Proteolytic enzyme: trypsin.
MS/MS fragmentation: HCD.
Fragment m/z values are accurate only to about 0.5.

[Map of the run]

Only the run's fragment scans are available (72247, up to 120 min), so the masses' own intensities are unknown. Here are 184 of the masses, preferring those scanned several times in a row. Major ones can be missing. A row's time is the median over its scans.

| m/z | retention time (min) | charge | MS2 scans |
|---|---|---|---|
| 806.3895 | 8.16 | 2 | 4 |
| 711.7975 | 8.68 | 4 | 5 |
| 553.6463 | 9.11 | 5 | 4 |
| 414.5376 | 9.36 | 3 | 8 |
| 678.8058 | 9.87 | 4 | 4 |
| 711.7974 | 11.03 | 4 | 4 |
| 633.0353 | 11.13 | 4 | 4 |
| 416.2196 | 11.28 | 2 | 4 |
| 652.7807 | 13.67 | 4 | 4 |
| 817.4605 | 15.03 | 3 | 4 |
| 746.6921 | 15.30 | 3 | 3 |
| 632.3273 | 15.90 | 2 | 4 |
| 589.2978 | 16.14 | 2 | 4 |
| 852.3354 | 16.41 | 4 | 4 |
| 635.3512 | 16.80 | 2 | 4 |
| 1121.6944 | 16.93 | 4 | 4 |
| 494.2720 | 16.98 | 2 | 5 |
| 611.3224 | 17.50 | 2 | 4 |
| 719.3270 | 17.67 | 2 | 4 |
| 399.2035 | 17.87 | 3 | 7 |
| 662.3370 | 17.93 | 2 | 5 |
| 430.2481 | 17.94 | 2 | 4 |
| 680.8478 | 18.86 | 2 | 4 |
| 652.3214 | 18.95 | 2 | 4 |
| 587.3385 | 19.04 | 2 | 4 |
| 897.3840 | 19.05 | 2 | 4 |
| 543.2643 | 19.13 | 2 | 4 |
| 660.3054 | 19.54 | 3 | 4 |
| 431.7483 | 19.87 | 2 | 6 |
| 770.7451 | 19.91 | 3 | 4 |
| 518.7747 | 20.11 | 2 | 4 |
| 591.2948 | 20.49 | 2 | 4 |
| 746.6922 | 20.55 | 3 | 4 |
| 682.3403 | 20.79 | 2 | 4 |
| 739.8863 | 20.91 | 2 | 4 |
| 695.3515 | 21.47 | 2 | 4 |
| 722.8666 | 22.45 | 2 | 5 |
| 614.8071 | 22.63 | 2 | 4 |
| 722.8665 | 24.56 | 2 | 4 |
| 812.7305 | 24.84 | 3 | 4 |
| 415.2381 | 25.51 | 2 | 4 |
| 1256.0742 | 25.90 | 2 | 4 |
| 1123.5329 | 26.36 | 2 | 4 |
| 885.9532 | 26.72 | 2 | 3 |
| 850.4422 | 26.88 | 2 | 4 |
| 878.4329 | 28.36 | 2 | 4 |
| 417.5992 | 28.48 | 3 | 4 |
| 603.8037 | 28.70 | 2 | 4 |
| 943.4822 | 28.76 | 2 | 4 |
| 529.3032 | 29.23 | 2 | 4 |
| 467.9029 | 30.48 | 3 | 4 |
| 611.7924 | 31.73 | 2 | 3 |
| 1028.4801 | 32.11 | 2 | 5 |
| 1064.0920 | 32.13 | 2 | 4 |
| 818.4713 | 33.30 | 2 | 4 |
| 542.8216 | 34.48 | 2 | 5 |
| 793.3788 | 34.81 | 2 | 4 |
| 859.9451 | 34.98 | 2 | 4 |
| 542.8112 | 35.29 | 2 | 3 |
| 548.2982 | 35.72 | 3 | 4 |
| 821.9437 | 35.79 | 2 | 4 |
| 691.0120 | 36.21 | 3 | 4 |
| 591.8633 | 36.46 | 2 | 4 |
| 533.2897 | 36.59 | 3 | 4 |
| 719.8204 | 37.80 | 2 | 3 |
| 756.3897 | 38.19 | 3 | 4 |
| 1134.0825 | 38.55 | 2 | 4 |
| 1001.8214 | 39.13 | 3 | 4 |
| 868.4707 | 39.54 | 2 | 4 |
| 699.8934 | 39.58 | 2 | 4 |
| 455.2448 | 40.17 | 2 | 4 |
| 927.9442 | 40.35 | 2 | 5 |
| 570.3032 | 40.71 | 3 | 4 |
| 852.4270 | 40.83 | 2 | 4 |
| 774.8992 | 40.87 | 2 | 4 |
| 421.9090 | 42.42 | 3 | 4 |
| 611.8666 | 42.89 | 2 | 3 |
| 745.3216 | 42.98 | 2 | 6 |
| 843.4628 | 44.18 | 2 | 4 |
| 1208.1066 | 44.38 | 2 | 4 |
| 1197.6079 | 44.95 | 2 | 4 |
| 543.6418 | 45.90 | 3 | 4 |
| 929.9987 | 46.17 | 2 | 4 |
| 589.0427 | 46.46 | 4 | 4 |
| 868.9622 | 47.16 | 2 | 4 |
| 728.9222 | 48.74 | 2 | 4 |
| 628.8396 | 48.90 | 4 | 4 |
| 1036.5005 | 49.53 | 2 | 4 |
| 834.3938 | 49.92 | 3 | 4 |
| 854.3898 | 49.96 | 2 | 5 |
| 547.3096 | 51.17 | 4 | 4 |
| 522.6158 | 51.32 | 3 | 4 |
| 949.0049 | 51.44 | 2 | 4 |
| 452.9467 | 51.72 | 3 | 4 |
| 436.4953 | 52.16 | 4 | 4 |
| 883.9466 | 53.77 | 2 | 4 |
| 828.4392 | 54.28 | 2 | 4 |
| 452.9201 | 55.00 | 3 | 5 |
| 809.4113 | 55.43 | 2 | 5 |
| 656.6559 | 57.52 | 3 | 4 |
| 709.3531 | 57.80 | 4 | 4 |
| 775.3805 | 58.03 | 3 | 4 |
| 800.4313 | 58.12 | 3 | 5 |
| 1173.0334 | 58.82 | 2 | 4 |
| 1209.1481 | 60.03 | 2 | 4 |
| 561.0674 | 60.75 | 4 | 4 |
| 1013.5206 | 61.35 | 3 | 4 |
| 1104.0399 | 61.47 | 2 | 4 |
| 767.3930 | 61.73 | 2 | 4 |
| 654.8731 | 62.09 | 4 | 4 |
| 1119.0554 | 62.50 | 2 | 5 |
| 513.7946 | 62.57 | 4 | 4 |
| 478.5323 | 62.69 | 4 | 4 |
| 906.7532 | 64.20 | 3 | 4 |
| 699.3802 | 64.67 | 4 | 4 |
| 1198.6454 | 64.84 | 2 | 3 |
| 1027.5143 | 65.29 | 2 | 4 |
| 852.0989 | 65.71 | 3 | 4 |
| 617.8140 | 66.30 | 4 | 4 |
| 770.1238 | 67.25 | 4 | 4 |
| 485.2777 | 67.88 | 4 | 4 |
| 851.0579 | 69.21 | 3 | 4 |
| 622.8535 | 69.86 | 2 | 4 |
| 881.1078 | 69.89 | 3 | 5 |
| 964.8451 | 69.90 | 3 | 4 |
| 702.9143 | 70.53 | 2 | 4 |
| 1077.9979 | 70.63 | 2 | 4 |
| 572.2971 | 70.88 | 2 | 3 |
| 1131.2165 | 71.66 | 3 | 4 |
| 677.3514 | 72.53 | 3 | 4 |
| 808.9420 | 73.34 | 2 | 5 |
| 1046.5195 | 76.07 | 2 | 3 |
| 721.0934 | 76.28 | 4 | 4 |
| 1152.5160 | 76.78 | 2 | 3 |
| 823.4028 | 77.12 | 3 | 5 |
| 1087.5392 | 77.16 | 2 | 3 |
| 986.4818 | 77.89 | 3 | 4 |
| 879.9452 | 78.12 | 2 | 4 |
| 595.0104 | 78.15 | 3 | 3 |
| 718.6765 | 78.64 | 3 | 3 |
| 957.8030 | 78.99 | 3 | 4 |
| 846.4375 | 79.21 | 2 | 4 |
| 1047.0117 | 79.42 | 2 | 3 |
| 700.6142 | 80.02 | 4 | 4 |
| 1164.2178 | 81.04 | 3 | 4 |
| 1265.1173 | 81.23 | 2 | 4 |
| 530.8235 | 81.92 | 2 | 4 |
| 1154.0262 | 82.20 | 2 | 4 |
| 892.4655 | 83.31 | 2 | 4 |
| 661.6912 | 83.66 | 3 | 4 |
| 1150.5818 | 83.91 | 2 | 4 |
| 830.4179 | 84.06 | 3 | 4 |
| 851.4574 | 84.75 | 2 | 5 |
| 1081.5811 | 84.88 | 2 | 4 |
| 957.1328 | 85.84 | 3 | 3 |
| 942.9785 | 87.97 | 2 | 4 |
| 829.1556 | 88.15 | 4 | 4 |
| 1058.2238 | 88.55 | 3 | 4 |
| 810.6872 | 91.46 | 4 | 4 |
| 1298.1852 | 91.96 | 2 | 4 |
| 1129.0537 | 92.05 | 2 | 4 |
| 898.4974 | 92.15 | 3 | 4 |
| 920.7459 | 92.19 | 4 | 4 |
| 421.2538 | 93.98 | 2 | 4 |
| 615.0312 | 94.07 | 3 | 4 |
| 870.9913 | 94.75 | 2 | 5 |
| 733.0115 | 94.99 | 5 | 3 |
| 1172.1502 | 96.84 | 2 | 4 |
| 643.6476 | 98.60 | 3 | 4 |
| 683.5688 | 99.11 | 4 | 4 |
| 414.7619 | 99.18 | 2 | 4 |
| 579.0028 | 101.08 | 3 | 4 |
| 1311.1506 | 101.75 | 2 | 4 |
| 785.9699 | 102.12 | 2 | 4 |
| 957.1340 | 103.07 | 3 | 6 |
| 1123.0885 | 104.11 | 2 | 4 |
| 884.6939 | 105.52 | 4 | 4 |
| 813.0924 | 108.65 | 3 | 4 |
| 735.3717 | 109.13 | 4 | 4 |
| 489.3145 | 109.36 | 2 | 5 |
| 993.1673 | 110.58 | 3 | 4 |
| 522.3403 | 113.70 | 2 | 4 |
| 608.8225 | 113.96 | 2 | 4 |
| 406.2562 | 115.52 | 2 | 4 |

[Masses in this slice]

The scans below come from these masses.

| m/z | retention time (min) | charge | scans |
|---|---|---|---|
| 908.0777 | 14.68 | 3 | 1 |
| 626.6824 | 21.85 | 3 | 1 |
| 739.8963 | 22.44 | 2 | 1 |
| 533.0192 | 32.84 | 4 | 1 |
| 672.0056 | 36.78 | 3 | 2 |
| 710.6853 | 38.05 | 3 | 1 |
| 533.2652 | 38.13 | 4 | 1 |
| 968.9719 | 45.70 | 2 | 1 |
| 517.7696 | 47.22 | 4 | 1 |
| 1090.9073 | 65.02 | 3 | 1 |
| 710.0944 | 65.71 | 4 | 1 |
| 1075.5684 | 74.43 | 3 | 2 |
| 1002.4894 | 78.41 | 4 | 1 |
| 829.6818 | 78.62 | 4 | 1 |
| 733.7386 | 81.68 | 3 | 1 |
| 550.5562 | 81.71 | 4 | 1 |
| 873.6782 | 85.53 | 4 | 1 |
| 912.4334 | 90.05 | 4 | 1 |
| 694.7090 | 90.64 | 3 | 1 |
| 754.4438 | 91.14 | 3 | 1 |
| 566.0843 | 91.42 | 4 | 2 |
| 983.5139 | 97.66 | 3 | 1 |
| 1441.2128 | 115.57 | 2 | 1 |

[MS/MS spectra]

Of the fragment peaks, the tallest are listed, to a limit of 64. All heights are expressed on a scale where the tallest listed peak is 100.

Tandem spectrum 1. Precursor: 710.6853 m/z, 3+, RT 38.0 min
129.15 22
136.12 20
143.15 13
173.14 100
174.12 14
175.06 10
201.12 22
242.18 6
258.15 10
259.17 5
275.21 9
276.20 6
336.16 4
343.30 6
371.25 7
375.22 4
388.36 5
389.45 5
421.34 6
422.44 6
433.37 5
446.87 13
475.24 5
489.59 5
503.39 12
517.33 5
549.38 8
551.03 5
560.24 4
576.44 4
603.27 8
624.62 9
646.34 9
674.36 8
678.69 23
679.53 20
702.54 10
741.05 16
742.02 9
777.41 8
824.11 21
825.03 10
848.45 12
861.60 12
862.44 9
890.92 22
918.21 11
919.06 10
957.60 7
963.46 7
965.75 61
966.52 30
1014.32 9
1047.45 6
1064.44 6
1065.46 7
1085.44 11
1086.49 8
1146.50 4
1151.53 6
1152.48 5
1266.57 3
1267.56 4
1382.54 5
Leading candidate: SIGLIHQDN(+0.98)STDAMEEIKK [fair]; or SIGLIHQ(+0.98)DNSTDAMEEIKK [speculative]
These differ only in where the modification sits.
Fragment matches under the best match: 129.15 is y1-H2O, 173.14 is a2, 201.12 is b2, 258.15 is b3, 275.21 is y2, 343.30 is a4, 375.22 is b7++, 388.36 is y3, 517.33 is y4, 576.44 is y10++, 603.27 is b6-H2O, 646.34 is y5, 777.41 is y6, 824.11 is y14++, 848.45 is y7, 963.46 is y8, 965.75 is y17++, 1047.45 is y9-NH3, 1064.44 is y9, 1151.53 is y10, 1152.48 is y10 iso1, 1266.57 is y11

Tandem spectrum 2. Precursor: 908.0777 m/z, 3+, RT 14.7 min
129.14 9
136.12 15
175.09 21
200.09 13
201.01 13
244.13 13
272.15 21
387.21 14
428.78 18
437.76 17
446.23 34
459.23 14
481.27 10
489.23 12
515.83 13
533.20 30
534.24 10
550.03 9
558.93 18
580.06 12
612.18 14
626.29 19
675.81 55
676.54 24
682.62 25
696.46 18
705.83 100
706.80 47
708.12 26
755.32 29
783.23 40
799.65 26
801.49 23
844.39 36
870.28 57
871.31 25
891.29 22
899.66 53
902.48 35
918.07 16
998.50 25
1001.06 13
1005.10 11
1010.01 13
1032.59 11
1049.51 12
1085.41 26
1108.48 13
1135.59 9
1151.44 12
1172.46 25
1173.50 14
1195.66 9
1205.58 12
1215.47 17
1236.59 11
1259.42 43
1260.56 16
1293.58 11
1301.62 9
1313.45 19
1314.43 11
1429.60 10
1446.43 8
Leading candidate: RSNMHFTSSSTGGLSSSQSSYSPSSR [firm]
Fragment matches: 129.14 is a1, 136.12 is immonium Y, 175.09 is y1, 244.13 is b2, 387.21 is b6++, 437.76 is b7++, 446.23 is y4, 481.27 is b8++, 489.23 is b4, 533.20 is y5, 534.24 is y5 iso1, 626.29 is b5, 675.81 is b13++, 696.46 is y6, 755.32 is b6-H2O, 783.23 is y7, 870.28 is y8, 871.31 is y8 iso1, 918.07 is b18-H2O++, 998.50 is y9, 1005.10 is b20-H2O++, 1085.41 is y10, 1135.59 is b10, 1172.46 is y11, 1173.50 is y11 iso1, 1236.59 is b11, 1259.42 is y12, 1260.56 is y12 iso1, 1293.58 is b12, 1429.60 is y14

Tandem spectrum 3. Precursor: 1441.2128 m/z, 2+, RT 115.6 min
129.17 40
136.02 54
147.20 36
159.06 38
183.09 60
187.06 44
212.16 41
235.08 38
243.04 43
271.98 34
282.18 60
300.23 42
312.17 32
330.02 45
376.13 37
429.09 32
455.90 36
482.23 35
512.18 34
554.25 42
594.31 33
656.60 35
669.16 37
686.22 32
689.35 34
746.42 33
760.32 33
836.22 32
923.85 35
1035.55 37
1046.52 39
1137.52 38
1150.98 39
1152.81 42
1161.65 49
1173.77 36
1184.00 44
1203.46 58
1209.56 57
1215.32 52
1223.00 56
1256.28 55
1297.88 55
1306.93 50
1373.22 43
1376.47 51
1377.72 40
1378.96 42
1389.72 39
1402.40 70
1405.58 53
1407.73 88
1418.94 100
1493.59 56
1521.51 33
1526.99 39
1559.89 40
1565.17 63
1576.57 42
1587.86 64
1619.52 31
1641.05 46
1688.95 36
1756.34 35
Leading candidate: unidentified

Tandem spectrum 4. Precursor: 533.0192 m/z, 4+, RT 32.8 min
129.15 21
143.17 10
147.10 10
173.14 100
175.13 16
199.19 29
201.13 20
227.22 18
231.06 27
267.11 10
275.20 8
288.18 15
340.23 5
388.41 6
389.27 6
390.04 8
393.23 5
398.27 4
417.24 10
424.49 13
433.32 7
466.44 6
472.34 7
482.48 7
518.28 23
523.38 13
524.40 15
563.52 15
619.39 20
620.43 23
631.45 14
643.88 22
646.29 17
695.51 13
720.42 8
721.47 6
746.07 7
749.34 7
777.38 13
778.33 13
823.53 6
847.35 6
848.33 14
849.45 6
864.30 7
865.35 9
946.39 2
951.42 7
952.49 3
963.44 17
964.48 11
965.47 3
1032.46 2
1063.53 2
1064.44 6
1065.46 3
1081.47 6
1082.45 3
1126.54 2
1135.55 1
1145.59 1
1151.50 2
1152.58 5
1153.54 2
Leading candidate: SIGLIHQDNSTDAMEEIKK [firm]
Fragment matches: 147.10 is y1, 173.14 is a2, 201.13 is b2, 275.20 is y2, 389.27 is y6++, 524.40 is b10-H2O++ or y9-NH3++, 643.88 is y17+++, 646.29 is y5, 749.34 is b7, 777.38 is y6, 823.53 is y14++, 847.35 is b8-NH3, 848.33 is y7, 849.45 is y7 iso1, 864.30 is b8, 946.39 is y8-NH3, 963.44 is y8, 964.48 is y8 iso1, 1064.44 is y9, 1151.50 is y10

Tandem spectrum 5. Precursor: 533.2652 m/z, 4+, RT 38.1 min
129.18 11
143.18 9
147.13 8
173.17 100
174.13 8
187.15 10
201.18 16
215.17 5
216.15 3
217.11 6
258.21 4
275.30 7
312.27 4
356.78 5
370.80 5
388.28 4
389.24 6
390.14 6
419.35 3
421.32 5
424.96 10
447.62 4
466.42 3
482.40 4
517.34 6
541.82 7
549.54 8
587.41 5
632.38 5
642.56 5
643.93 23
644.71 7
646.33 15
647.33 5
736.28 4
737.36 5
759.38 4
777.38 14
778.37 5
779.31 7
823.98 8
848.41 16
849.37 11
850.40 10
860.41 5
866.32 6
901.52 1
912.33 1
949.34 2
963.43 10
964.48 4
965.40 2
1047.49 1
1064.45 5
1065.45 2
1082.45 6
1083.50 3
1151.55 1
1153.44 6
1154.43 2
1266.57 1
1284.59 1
Compared with scan 4, the neutral mass is about 0.98 Da heavier. Recurring here: that scan's y6, y6++, y7, y8, y9, y10, y14++ and y17+++.
Leading candidate: SIGLIHQDN(+0.98)STDAMEEIKK [fair]; or SIGLIHQ(+0.98)DNSTDAMEEIKK [speculative]
These differ only in where the modification sits.
Fragment matches under the best match: 129.18 is y1-H2O or y2-H2O++, 147.13 is y1, 173.17 is a2, 201.18 is b2, 275.30 is y2, 388.28 is y3, 389.24 is y6++, 424.96 is y7++, 517.34 is y4, 549.54 is y14+++, 643.93 is y17+++, 646.33 is y5, 647.33 is y5 iso1, 759.38 is y6-H2O, 777.38 is y6, 778.37 is y6 iso1, 823.98 is y14++, 848.41 is y7, 849.37 is y7 iso1, 963.43 is y8, 964.48 is y8 iso1, 1064.45 is y9, 1065.45 is y9 iso1, 1151.55 is y10, 1266.57 is y11

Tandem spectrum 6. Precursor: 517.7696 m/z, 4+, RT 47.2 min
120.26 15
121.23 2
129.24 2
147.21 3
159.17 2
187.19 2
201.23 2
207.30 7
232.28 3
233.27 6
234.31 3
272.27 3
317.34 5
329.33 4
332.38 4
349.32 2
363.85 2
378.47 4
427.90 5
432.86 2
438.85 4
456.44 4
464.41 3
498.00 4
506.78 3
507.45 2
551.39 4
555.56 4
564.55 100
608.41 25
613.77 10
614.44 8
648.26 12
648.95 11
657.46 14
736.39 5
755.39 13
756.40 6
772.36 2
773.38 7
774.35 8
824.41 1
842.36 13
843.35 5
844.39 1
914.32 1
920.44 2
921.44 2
Leading candidate: GRN(+0.98)RGLAQGTDVSFGSFGLK [fair]; or GRNRGLAQ(+0.98)GTDVSFGSFGLK [speculative]
These differ only in where the modification sits.
Fragment matches under the best match: 120.26 is immonium F, 129.24 is y1-H2O, 147.21 is y1, 317.34 is y3, 329.33 is b3, 363.85 is b7++, 378.47 is y7++, 427.90 is b8++, 456.44 is b9++, 464.41 is y4, 551.39 is y5, 564.55 is b11++, 608.41 is y6, 613.77 is b12++, 648.26 is b13-H2O++, 657.46 is b13++, 755.39 is y7, 756.40 is y7 iso1, 842.36 is y8, 843.35 is y8 iso1

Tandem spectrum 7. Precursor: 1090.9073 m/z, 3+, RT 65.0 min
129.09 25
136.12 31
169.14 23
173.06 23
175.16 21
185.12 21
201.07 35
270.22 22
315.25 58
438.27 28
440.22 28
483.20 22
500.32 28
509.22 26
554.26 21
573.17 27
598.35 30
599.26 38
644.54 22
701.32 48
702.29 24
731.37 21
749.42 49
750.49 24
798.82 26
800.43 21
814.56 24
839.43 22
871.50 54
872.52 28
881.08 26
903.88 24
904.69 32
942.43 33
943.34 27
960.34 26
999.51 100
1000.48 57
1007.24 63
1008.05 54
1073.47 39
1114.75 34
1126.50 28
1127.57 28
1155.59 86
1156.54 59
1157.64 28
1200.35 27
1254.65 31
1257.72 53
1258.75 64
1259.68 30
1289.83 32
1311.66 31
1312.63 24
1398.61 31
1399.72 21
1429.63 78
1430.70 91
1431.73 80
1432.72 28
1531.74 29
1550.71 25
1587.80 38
Leading candidate: KDKYTLPGGLLAPGGNSMASGVGVGAGLGAGVNQR selected as M+1 [fair]; or KDKYTLPGGLLAPGGNSMASGVGVGAGLGGGLNQR selected as M+1 [speculative]
More than one sequence is compatible with the scan.
Fragment matches under the best match: 136.12 is immonium Y, 175.16 is y1, 500.32 is y11++, 573.17 is y5, 701.32 is y7, 702.29 is y7 iso1, 731.37 is b6-H2O, 749.42 is b6, 750.49 is b6 iso1, 800.43 is b26+++, 814.56 is y8, 871.50 is y9, 872.52 is y9 iso1, 942.43 is y10, 960.34 is b9, 999.51 is y11, 1000.48 is y11 iso1, 1007.24 is y23++, 1073.47 is b10, 1155.59 is y13, 1156.54 is y13 iso1, 1200.35 is b26++, 1254.65 is y14, 1257.72 is b12, 1311.66 is y15, 1312.63 is y15 iso1, 1398.61 is y16, 1399.72 is y16 iso1

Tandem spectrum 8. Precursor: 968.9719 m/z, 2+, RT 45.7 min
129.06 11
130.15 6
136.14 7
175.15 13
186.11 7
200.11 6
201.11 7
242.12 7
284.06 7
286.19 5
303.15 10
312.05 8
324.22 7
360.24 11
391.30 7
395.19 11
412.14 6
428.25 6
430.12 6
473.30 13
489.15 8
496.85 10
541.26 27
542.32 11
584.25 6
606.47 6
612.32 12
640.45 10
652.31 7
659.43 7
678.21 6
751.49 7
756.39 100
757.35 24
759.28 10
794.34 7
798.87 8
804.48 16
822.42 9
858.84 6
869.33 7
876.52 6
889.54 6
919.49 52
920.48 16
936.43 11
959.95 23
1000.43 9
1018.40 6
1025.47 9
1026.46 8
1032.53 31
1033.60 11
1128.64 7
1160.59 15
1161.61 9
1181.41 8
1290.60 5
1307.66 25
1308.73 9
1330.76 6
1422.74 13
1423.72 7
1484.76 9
Leading candidate: EAEGQDFQLYPGELGKR [firm]
Fragment matches: 136.14 is immonium Y, 175.15 is y1, 201.11 is b2, 286.19 is y2-NH3, 303.15 is y2, 312.05 is b3-H2O, 360.24 is y3, 473.30 is y4, 584.25 is y5-H2O, 612.32 is b6-H2O, 659.43 is y6, 756.39 is y7, 757.35 is y7 iso1, 759.28 is b7-H2O, 804.48 is y14++, 919.49 is y8, 920.48 is y8 iso1, 959.95 is precursor-H2O++, 1000.43 is b9-H2O, 1018.40 is b9, 1032.53 is y9, 1033.60 is y9 iso1, 1160.59 is y10, 1161.61 is y10 iso1, 1181.41 is b10, 1290.60 is y11-NH3, 1307.66 is y11, 1308.73 is y11 iso1, 1422.74 is y12, 1423.72 is y12 iso1

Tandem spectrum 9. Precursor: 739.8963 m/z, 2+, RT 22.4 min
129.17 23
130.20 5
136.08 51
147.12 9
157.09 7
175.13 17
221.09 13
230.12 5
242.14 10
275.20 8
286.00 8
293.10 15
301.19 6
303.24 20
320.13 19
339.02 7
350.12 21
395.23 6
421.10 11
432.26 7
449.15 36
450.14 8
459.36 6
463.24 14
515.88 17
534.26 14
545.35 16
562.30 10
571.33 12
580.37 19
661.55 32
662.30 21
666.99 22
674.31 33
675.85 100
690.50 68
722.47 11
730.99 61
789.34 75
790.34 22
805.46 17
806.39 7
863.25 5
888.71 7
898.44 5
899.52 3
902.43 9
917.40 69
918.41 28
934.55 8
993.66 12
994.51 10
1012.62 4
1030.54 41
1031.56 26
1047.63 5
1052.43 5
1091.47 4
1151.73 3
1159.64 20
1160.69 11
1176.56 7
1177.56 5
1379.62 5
Leading candidate: VGYELKDEIERK [firm]
Fragment matches: 129.17 is a2 or y1-H2O, 136.08 is immonium Y, 147.12 is y1, 157.09 is b2, 303.24 is y2, 320.13 is b3, 395.23 is y6++, 421.10 is a4, 432.26 is y3, 449.15 is b4, 450.14 is b4 iso1, 459.36 is y7++, 515.88 is y8++, 534.26 is a5, 545.35 is y4, 562.30 is b5, 571.33 is y9-H2O++, 580.37 is y9++, 666.99 is b11++, 674.31 is y5, 690.50 is y11++ or b6, 730.99 is precursor-H2O++, 789.34 is y6, 790.34 is y6 iso1, 805.46 is b7, 806.39 is b7 iso1, 917.40 is y7, 918.41 is y7 iso1, 934.55 is b8, 1012.62 is y8-H2O, 1030.54 is y8, 1031.56 is y8 iso1, 1047.63 is b9, 1159.64 is y9, 1160.69 is y9 iso1, 1176.56 is b10, 1177.56 is b10 iso1, 1379.62 is y11

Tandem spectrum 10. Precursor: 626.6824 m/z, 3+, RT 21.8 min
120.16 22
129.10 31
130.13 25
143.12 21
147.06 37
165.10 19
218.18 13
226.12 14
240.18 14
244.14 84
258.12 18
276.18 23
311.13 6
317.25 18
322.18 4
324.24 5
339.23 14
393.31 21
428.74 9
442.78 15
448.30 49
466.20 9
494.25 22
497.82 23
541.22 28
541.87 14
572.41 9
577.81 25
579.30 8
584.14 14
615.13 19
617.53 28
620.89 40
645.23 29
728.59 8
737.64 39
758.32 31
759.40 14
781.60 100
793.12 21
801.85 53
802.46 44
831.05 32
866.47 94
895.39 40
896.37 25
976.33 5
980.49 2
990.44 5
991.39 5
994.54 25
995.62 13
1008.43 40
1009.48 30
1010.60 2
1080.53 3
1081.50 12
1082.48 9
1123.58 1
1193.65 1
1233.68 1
Leading candidate: FQEHSRVPVIRPDVAK [firm]
Fragment matches: 120.16 is immonium F, 129.10 is y1-H2O, 147.06 is y1, 218.18 is y2, 258.12 is b2-H2O, 276.18 is b2, 317.25 is y3, 393.31 is b6++, 442.78 is b7++, 497.82 is y9++, 541.22 is b9++, 577.81 is y15+++, 620.89 is precursor-H2O+++, 728.59 is y13-H2O++, 737.64 is y13++, 781.60 is b13++, 793.12 is y14-H2O++, 801.85 is y14++, 831.05 is b14++, 866.47 is b15++ or y15++, 994.54 is y9, 995.62 is y9 iso1, 1080.53 is b9, 1193.65 is b10

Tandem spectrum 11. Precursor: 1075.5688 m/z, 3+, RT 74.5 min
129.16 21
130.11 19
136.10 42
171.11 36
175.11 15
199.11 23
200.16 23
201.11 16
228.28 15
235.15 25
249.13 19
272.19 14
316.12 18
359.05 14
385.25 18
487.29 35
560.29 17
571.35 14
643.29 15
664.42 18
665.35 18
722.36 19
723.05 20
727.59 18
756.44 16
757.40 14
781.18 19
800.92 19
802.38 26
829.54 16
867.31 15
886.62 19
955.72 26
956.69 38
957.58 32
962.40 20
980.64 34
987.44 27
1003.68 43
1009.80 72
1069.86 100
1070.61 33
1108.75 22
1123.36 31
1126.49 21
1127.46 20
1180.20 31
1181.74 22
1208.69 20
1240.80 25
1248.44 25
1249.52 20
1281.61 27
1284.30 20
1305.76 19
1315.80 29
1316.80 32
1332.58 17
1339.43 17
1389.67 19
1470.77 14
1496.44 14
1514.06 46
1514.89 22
Leading candidate: VVSGGTDNHLFLVDLVDKNLTGKEADAALGR [firm]
Fragment matches: 171.11 is a2, 175.11 is y1, 199.11 is b2, 487.29 is y5, 722.36 is y14++, 802.38 is y8, 829.54 is y16++, 867.31 is b9, 955.72 is b18++, 962.40 is b10-H2O, 980.64 is b10 or y28+++, 987.44 is y10, 1003.68 is b19-H2O++ or y29-H2O+++, 1009.80 is y29+++, 1069.86 is precursor-H2O+++, 1123.36 is y21++, 1240.80 is b12, 1248.44 is y23++, 1315.80 is y13, 1514.06 is y29++

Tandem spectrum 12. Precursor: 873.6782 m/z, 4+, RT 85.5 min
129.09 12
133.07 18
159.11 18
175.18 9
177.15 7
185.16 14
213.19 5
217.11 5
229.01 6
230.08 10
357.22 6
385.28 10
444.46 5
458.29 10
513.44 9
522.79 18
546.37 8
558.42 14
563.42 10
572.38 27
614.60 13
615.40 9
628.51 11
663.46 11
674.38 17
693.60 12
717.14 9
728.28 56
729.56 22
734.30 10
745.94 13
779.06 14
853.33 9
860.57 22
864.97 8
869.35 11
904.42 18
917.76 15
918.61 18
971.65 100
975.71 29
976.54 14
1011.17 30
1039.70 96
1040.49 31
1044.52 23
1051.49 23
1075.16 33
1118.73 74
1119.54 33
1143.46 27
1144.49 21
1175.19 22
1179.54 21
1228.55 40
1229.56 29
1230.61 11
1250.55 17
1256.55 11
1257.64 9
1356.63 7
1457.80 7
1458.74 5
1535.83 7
Leading candidate: ESWQDK(+42.01)VEVLSAGADDYVTKPFHIEEVMAR [fair]
Fragment matches: 159.11 is immonium W, 175.18 is y1, 217.11 is b2, 229.01 is y2-NH3, 458.29 is b7++ or y4-H2O, 522.79 is b8++, 572.38 is b9++, 674.38 is y17+++, 693.60 is y18+++, 717.14 is y19+++ or y6-NH3, 729.56 is y12++, 734.30 is y6, 779.06 is y13++, 860.57 is y14++, 869.35 is precursor-H2O++++, 917.76 is y15++, 975.71 is y16++, 1011.17 is y17++, 1039.70 is y18++, 1044.52 is b8, 1075.16 is y19++, 1118.73 is y20++, 1143.46 is b9, 1144.49 is b9 iso1, 1175.19 is y21++, 1228.55 is y10, 1229.56 is y10 iso1, 1256.55 is b10, 1257.64 is b10 iso1, 1356.63 is y11, 1457.80 is y12, 1458.74 is y12 iso1

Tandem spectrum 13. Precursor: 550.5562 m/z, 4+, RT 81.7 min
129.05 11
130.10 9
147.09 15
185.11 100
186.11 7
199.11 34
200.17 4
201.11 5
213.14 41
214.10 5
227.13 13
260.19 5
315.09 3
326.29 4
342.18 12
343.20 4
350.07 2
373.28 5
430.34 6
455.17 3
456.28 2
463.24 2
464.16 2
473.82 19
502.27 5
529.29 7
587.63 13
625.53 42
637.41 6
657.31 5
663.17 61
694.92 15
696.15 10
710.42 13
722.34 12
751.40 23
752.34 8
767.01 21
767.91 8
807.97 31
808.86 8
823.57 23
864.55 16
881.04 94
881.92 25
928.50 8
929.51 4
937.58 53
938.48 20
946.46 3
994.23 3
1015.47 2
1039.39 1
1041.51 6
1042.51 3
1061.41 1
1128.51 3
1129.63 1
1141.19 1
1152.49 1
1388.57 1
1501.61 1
Leading candidate: LVILDILSRDDSHGYELIK [firm]
Fragment matches: 129.05 is y1-H2O, 147.09 is y1, 185.11 is a2, 213.14 is b2, 260.19 is y2, 326.29 is b3, 373.28 is y3, 430.34 is y7++, 473.82 is y8++, 502.27 is y4, 587.63 is y15+++, 625.53 is y16+++, 663.17 is y17+++, 710.42 is y12++, 722.34 is y6, 767.01 is y13++, 823.57 is y14++, 881.04 is y15++, 937.58 is y16++, 946.46 is y8, 994.23 is y17++, 1061.41 is y9

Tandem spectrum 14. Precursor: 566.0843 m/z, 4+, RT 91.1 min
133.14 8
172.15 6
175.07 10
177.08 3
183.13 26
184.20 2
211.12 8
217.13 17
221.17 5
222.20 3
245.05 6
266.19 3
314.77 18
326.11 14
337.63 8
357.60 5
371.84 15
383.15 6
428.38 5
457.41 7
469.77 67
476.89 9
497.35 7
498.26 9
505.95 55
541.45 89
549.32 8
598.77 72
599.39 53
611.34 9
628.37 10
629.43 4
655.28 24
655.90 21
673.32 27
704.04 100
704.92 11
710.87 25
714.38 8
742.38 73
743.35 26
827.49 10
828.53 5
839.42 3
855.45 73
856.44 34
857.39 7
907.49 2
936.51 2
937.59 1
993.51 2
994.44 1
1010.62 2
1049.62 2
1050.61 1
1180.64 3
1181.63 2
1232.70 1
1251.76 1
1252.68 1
Leading candidate: MLIRVEIPIDAPGIDALLRR [firm]
Fragment matches: 175.07 is y1, 217.13 is a2, 245.05 is b2, 314.77 is y5++, 371.84 is b6++, 428.38 is b7++, 457.41 is y8++, 469.77 is y13+++, 476.89 is b8++, 505.95 is y9++, 541.45 is y10++, 598.77 is y11++, 611.34 is y5-NH3, 628.37 is y5, 629.43 is y5 iso1, 655.28 is y12++, 673.32 is y18+++, 704.04 is y13++, 710.87 is y19+++, 714.38 is a6, 742.38 is b6, 743.35 is y6, 827.49 is a7, 839.42 is y7-NH3, 855.45 is b7, 856.44 is y7, 857.39 is y7 iso1, 993.51 is y9-NH3, 994.44 is y9-NH3 iso1, 1010.62 is y9, 1180.64 is b10, 1181.63 is b10 iso1, 1251.76 is b11, 1252.68 is b11 iso1

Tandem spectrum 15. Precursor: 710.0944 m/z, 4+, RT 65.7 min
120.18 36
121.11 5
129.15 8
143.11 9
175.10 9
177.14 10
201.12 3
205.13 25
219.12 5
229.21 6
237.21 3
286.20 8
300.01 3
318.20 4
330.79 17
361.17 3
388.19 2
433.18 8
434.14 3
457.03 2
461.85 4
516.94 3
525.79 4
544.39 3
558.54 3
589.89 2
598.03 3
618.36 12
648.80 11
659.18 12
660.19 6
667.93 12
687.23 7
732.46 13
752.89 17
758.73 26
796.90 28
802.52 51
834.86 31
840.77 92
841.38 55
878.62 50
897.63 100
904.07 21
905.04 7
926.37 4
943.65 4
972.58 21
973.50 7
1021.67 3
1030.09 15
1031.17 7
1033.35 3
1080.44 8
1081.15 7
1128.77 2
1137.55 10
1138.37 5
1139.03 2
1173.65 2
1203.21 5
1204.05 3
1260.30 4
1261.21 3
Leading candidate: FGIDMNTDHTLEEVGKQFDVTRER [firm]
Fragment matches: 120.18 is immonium F, 175.10 is y1, 177.14 is a2, 205.13 is b2, 286.20 is y2-H2O, 318.20 is b3, 330.79 is y5++, 388.19 is y6++, 433.18 is b4, 461.85 is y7++, 589.89 is y9++, 618.36 is y10++, 648.80 is y16+++, 667.93 is y11++, 732.46 is y12++, 758.73 is y19+++, 796.90 is y13++, 834.86 is y21-H2O+++, 840.77 is y21+++, 878.62 is y22+++, 897.63 is y23+++, 904.07 is y15++, 972.58 is y16++, 1030.09 is y17++, 1080.44 is y18++ or b19-H2O++, 1137.55 is y19++, 1139.03 is b20++, 1203.21 is y20++

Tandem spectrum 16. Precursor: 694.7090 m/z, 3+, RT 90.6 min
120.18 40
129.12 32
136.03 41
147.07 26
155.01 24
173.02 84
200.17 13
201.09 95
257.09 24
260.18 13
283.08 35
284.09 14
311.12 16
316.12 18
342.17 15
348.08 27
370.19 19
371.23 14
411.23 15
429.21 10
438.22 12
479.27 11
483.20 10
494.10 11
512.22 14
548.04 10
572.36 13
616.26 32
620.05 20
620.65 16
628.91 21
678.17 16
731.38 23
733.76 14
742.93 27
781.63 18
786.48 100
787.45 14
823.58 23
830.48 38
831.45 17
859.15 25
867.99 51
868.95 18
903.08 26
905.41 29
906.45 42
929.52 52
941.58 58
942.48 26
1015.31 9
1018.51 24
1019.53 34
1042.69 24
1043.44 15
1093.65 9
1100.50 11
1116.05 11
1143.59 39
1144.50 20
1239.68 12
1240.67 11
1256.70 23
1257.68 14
Leading candidate: no confident match

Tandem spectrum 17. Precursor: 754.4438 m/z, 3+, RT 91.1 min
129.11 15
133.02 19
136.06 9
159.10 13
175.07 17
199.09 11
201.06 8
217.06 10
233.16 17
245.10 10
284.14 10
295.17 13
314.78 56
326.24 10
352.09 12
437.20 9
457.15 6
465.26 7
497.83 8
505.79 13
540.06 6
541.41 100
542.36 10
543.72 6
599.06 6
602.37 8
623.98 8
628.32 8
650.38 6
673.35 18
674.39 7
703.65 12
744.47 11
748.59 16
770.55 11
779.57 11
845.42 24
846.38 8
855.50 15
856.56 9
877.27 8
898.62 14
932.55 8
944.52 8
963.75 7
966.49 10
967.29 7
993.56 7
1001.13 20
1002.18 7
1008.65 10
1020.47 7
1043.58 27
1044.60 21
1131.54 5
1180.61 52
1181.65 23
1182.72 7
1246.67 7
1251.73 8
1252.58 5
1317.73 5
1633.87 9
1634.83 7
The same neutral mass as scan 14, in a different charge state and at about the same time. Recurring here: that scan's y1, y5, y5++, y8++, y9++, y10++, y11++ and y18+++.
Leading candidate: MLIRVEIPIDAPGIDALLRR [firm]
Fragment matches: 175.07 is y1, 217.06 is a2, 245.10 is b2, 314.78 is y5++, 457.15 is y8++, 505.79 is y9++, 541.41 is y10++, 599.06 is y11++, 628.32 is y5, 673.35 is y18+++, 703.65 is b13++, 748.59 is precursor-H2O+++, 855.50 is b7, 966.49 is b18++, 993.56 is y9-NH3, 1180.61 is b10, 1181.65 is b10 iso1, 1251.73 is b11, 1252.58 is b11 iso1, 1633.87 is b15, 1634.83 is b15 iso1

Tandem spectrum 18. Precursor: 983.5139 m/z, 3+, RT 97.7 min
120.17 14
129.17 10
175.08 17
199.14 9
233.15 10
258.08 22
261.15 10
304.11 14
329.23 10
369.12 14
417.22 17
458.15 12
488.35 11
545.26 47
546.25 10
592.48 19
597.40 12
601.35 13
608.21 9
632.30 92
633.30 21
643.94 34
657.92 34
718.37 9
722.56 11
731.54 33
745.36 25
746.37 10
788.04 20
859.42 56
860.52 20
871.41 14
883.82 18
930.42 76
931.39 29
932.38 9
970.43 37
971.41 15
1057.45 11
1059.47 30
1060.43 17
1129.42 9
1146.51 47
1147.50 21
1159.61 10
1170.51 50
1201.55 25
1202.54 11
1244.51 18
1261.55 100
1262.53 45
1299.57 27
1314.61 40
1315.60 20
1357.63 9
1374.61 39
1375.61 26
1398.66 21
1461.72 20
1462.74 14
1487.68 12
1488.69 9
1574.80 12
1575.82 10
Leading candidate: SGLAEGEKVVSSGLFLIDSEANISGALER [firm]
Fragment matches: 175.08 is y1, 258.08 is b3, 304.11 is y2, 329.23 is b4, 417.22 is y3, 458.15 is b5, 488.35 is y4, 545.26 is y5, 546.25 is y5 iso1, 601.35 is b13++, 632.30 is y6, 633.30 is y6 iso1, 657.92 is b14++, 722.56 is b15-H2O++, 731.54 is b15++, 745.36 is y7, 746.37 is y7 iso1, 788.04 is b16++, 859.42 is y8, 860.52 is y8 iso1, 871.41 is b9, 930.42 is y9, 931.39 is y9 iso1, 970.43 is b10, 971.41 is b10 iso1, 1057.45 is b11, 1059.47 is y10, 1060.43 is y10 iso1, 1129.42 is y11-NH3, 1146.51 is y11, 1147.50 is y11 iso1, 1201.55 is b13, 1244.51 is y12-NH3, 1261.55 is y12, 1262.53 is y12 iso1, 1314.61 is b14, 1315.60 is b14 iso1, 1357.63 is y13-NH3, 1374.61 is y13, 1375.61 is y13 iso1, 1461.72 is b15, 1462.74 is b15 iso1, 1487.68 is y14, 1488.69 is y14 iso1, 1574.80 is b16, 1575.82 is b16 iso1

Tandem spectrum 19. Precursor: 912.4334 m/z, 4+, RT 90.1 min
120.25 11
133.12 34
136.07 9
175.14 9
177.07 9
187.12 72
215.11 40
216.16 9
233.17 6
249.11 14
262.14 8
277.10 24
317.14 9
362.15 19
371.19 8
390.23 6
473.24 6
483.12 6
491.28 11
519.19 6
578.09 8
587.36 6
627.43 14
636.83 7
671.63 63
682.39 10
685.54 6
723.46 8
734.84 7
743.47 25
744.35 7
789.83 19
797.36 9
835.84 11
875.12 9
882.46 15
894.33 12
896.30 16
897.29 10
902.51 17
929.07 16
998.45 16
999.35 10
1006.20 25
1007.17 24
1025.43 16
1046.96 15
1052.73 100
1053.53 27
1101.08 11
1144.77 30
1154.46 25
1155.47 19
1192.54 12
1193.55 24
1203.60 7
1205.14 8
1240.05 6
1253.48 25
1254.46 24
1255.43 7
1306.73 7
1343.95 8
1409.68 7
Leading candidate: TLFEPGEMVRVNDGPFADFNGVVEEVDYEKSR selected as M+1 [tentative]; or TLFEPGEMVRVN(+0.98)DGPFADFNGVVEEVDYEKSR [speculative]; or TLFEPGEMVRVNDGPFADFN(+0.98)GVVEEVDYEKSR [speculative]
Fragment matches under the best match: 136.07 is immonium Y, 175.14 is y1, 187.12 is a2, 215.11 is b2, 262.14 is y2, 362.15 is b3, 390.23 is y3, 473.24 is b4-H2O, 491.28 is b4, 519.19 is y4, 627.43 is y10++, 682.39 is y5, 797.36 is y6, 835.84 is y14++, 896.30 is y7, 897.29 is y7 iso1, 929.07 is y16++, 1025.43 is y8, 1052.73 is y28+++, 1144.77 is y30+++, 1154.46 is y9, 1155.47 is y9 iso1, 1253.48 is y10, 1254.46 is y10 iso1, 1409.68 is y12

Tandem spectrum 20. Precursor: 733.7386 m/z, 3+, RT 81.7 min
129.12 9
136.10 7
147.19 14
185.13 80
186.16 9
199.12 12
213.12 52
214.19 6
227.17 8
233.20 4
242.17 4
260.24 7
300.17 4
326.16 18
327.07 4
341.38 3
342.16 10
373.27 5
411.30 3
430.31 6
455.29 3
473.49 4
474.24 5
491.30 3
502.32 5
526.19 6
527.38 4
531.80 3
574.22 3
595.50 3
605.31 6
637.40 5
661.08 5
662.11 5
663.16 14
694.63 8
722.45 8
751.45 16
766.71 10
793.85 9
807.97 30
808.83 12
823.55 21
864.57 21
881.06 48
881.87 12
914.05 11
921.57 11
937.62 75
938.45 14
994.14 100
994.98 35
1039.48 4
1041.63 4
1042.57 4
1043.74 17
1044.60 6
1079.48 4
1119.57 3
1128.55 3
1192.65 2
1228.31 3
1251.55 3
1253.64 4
Same neutral mass as scan 13, at another charge and at about the same time. Shared peaks include that scan's y6, y7++, y13++, y14++, y15++, y16++, y17++ and y17+++.
Leading candidate: LVILDILSRDDSHGYELIK [firm]
Fragment matches: 129.12 is y1-H2O, 136.10 is immonium Y, 147.19 is y1, 185.13 is a2, 213.12 is b2, 242.17 is y2-H2O, 260.24 is y2, 326.16 is b3, 373.27 is y3, 411.30 is a4, 430.31 is y7++, 502.32 is y4, 663.16 is y17+++, 722.45 is y6, 766.71 is y13++, 823.55 is y14++, 881.06 is y15++, 914.05 is b16++, 937.62 is y16++, 994.14 is y17++, 1043.74 is y18++, 1253.64 is b11

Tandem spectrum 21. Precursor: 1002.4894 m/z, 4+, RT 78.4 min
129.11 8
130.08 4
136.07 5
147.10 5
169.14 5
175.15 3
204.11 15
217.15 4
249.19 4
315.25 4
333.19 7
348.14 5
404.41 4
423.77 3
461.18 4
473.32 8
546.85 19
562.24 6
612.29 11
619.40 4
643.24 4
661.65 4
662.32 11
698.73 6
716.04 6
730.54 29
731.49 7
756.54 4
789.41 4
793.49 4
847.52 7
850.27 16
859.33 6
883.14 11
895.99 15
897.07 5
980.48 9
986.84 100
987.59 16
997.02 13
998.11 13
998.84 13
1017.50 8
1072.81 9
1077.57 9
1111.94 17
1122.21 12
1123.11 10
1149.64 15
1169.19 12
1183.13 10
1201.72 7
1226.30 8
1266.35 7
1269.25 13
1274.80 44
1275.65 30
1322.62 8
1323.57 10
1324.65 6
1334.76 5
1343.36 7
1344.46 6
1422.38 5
Leading candidate: M(+15.99)RHYEIVFMVHPDQSEQVPGMIERYTAAITGAEGK [firm]
Fragment matches: 129.11 is y1-H2O, 136.07 is immonium Y, 147.10 is y1, 204.11 is y2, 315.25 is y3-H2O, 333.19 is y3, 404.41 is y4, 423.77 is b6++, 461.18 is y5, 473.32 is b7++, 546.85 is b8++, 562.24 is y6, 612.29 is b9++, 619.40 is y12++, 662.32 is b10++, 730.54 is b11++, 850.27 is y24+++, 883.14 is y17++, 895.99 is y25+++, 987.59 is y19-H2O++, 1072.81 is b17++, 1111.94 is b28+++, 1122.21 is b18++, 1149.64 is b29+++, 1183.13 is b30+++, 1226.30 is y23++, 1274.80 is y24++, 1322.62 is b10, 1343.36 is y25++

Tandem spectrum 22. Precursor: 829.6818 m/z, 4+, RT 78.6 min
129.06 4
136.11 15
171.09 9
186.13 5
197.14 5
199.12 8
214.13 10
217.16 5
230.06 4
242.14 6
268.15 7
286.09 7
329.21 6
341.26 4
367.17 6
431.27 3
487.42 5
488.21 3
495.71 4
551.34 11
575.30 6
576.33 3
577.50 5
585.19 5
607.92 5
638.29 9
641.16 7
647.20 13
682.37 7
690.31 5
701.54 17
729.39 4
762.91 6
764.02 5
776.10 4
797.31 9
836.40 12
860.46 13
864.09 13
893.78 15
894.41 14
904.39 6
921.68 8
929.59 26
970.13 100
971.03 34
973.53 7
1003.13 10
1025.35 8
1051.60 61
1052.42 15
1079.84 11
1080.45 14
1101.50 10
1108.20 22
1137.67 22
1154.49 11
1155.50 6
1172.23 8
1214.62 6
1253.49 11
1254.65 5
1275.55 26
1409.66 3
Leading candidate: VVSKDSLMLQLYPDAELRESHTIDVLMGR [firm]
Fragment matches: 136.11 is immonium Y, 171.09 is a2, 199.12 is b2, 214.13 is y2-H2O, 268.15 is b3-H2O, 286.09 is b3, 487.42 is b9++, 551.34 is b10++, 575.30 is y5, 607.92 is b11++, 647.20 is y17+++, 690.31 is y6, 701.54 is y18+++ or a7, 729.39 is b7, 860.46 is b8, 864.09 is y15++, 904.39 is y8, 921.68 is y16++, 970.13 is y17++, 973.53 is b9, 1051.60 is y18++, 1101.50 is b10, 1108.20 is y19++, 1172.23 is y20++, 1214.62 is b11

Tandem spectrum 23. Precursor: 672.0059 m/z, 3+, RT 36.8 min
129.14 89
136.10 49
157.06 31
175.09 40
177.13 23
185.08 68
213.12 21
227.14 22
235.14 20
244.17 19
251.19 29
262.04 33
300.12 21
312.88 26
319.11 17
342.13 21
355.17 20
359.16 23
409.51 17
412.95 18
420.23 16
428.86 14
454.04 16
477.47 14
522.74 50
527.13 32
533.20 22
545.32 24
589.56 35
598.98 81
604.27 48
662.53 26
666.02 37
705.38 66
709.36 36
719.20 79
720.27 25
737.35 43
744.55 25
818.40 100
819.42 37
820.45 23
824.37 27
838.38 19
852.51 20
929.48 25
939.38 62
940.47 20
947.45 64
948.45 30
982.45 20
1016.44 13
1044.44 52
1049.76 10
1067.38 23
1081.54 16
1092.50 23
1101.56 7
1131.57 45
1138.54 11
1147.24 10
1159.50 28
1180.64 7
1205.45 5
Leading candidate: SDRPAPISDKEVDAIMNR [firm]
Fragment matches: 157.06 is y1-H2O, 175.09 is y1, 312.88 is b6++, 342.13 is b3-NH3, 359.16 is b3, 412.95 is b8++, 420.23 is y3, 527.13 is b5, 533.20 is y4, 598.98 is b11++, 604.27 is y5, 666.02 is precursor-H2O+++, 719.20 is y6, 720.27 is y6 iso1, 737.35 is b7, 744.55 is y13++, 818.40 is y7, 819.42 is y7 iso1, 824.37 is b8, 929.48 is y8-H2O, 939.38 is b9, 940.47 is b9 iso1, 947.45 is y8, 948.45 is y8 iso1, 1067.38 is b10

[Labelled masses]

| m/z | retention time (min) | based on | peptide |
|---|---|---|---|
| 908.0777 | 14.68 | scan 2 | RSNMHFTSSSTGGLSSSQSSYSPSSR |
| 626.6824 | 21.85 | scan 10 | FQEHSRVPVIRPDVAK |
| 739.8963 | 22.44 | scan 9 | VGYELKDEIERK |
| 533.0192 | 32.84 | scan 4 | SIGLIHQDNSTDAMEEIKK |
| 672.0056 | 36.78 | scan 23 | SDRPAPISDKEVDAIMNR |
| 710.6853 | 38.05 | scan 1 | SIGLIHQDN(+0.98)STDAMEEIKK (site uncertain) |
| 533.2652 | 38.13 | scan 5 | SIGLIHQDN(+0.98)STDAMEEIKK (site uncertain) |
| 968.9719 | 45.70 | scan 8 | EAEGQDFQLYPGELGKR |
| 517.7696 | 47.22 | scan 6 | GRN(+0.98)RGLAQGTDVSFGSFGLK (site uncertain) |
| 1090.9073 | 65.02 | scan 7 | KDKYTLPGGLLAPGGNSMASGVGVGAGLGAGVNQR selected as M+1 (uncertain) |
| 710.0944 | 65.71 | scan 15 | FGIDMNTDHTLEEVGKQFDVTRER |
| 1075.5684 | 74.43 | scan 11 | VVSGGTDNHLFLVDLVDKNLTGKEADAALGR |
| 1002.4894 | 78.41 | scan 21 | M(+15.99)RHYEIVFMVHPDQSEQVPGMIERYTAAITGAEGK |
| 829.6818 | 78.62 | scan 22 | VVSKDSLMLQLYPDAELRESHTIDVLMGR |
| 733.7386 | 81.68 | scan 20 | LVILDILSRDDSHGYELIK |
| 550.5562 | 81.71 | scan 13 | LVILDILSRDDSHGYELIK |
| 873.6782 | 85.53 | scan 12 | ESWQDK(+42.01)VEVLSAGADDYVTKPFHIEEVMAR (uncertain) |
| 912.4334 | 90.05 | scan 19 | TLFEPGEMVRVNDGPFADFNGVVEEVDYEKSR selected as M+1 (modification uncertain) |
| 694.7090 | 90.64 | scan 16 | unknown |
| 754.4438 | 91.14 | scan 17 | MLIRVEIPIDAPGIDALLRR |
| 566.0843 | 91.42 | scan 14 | MLIRVEIPIDAPGIDALLRR |
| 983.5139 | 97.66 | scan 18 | SGLAEGEKVVSSGLFLIDSEANISGALER |
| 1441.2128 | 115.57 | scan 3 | unknown |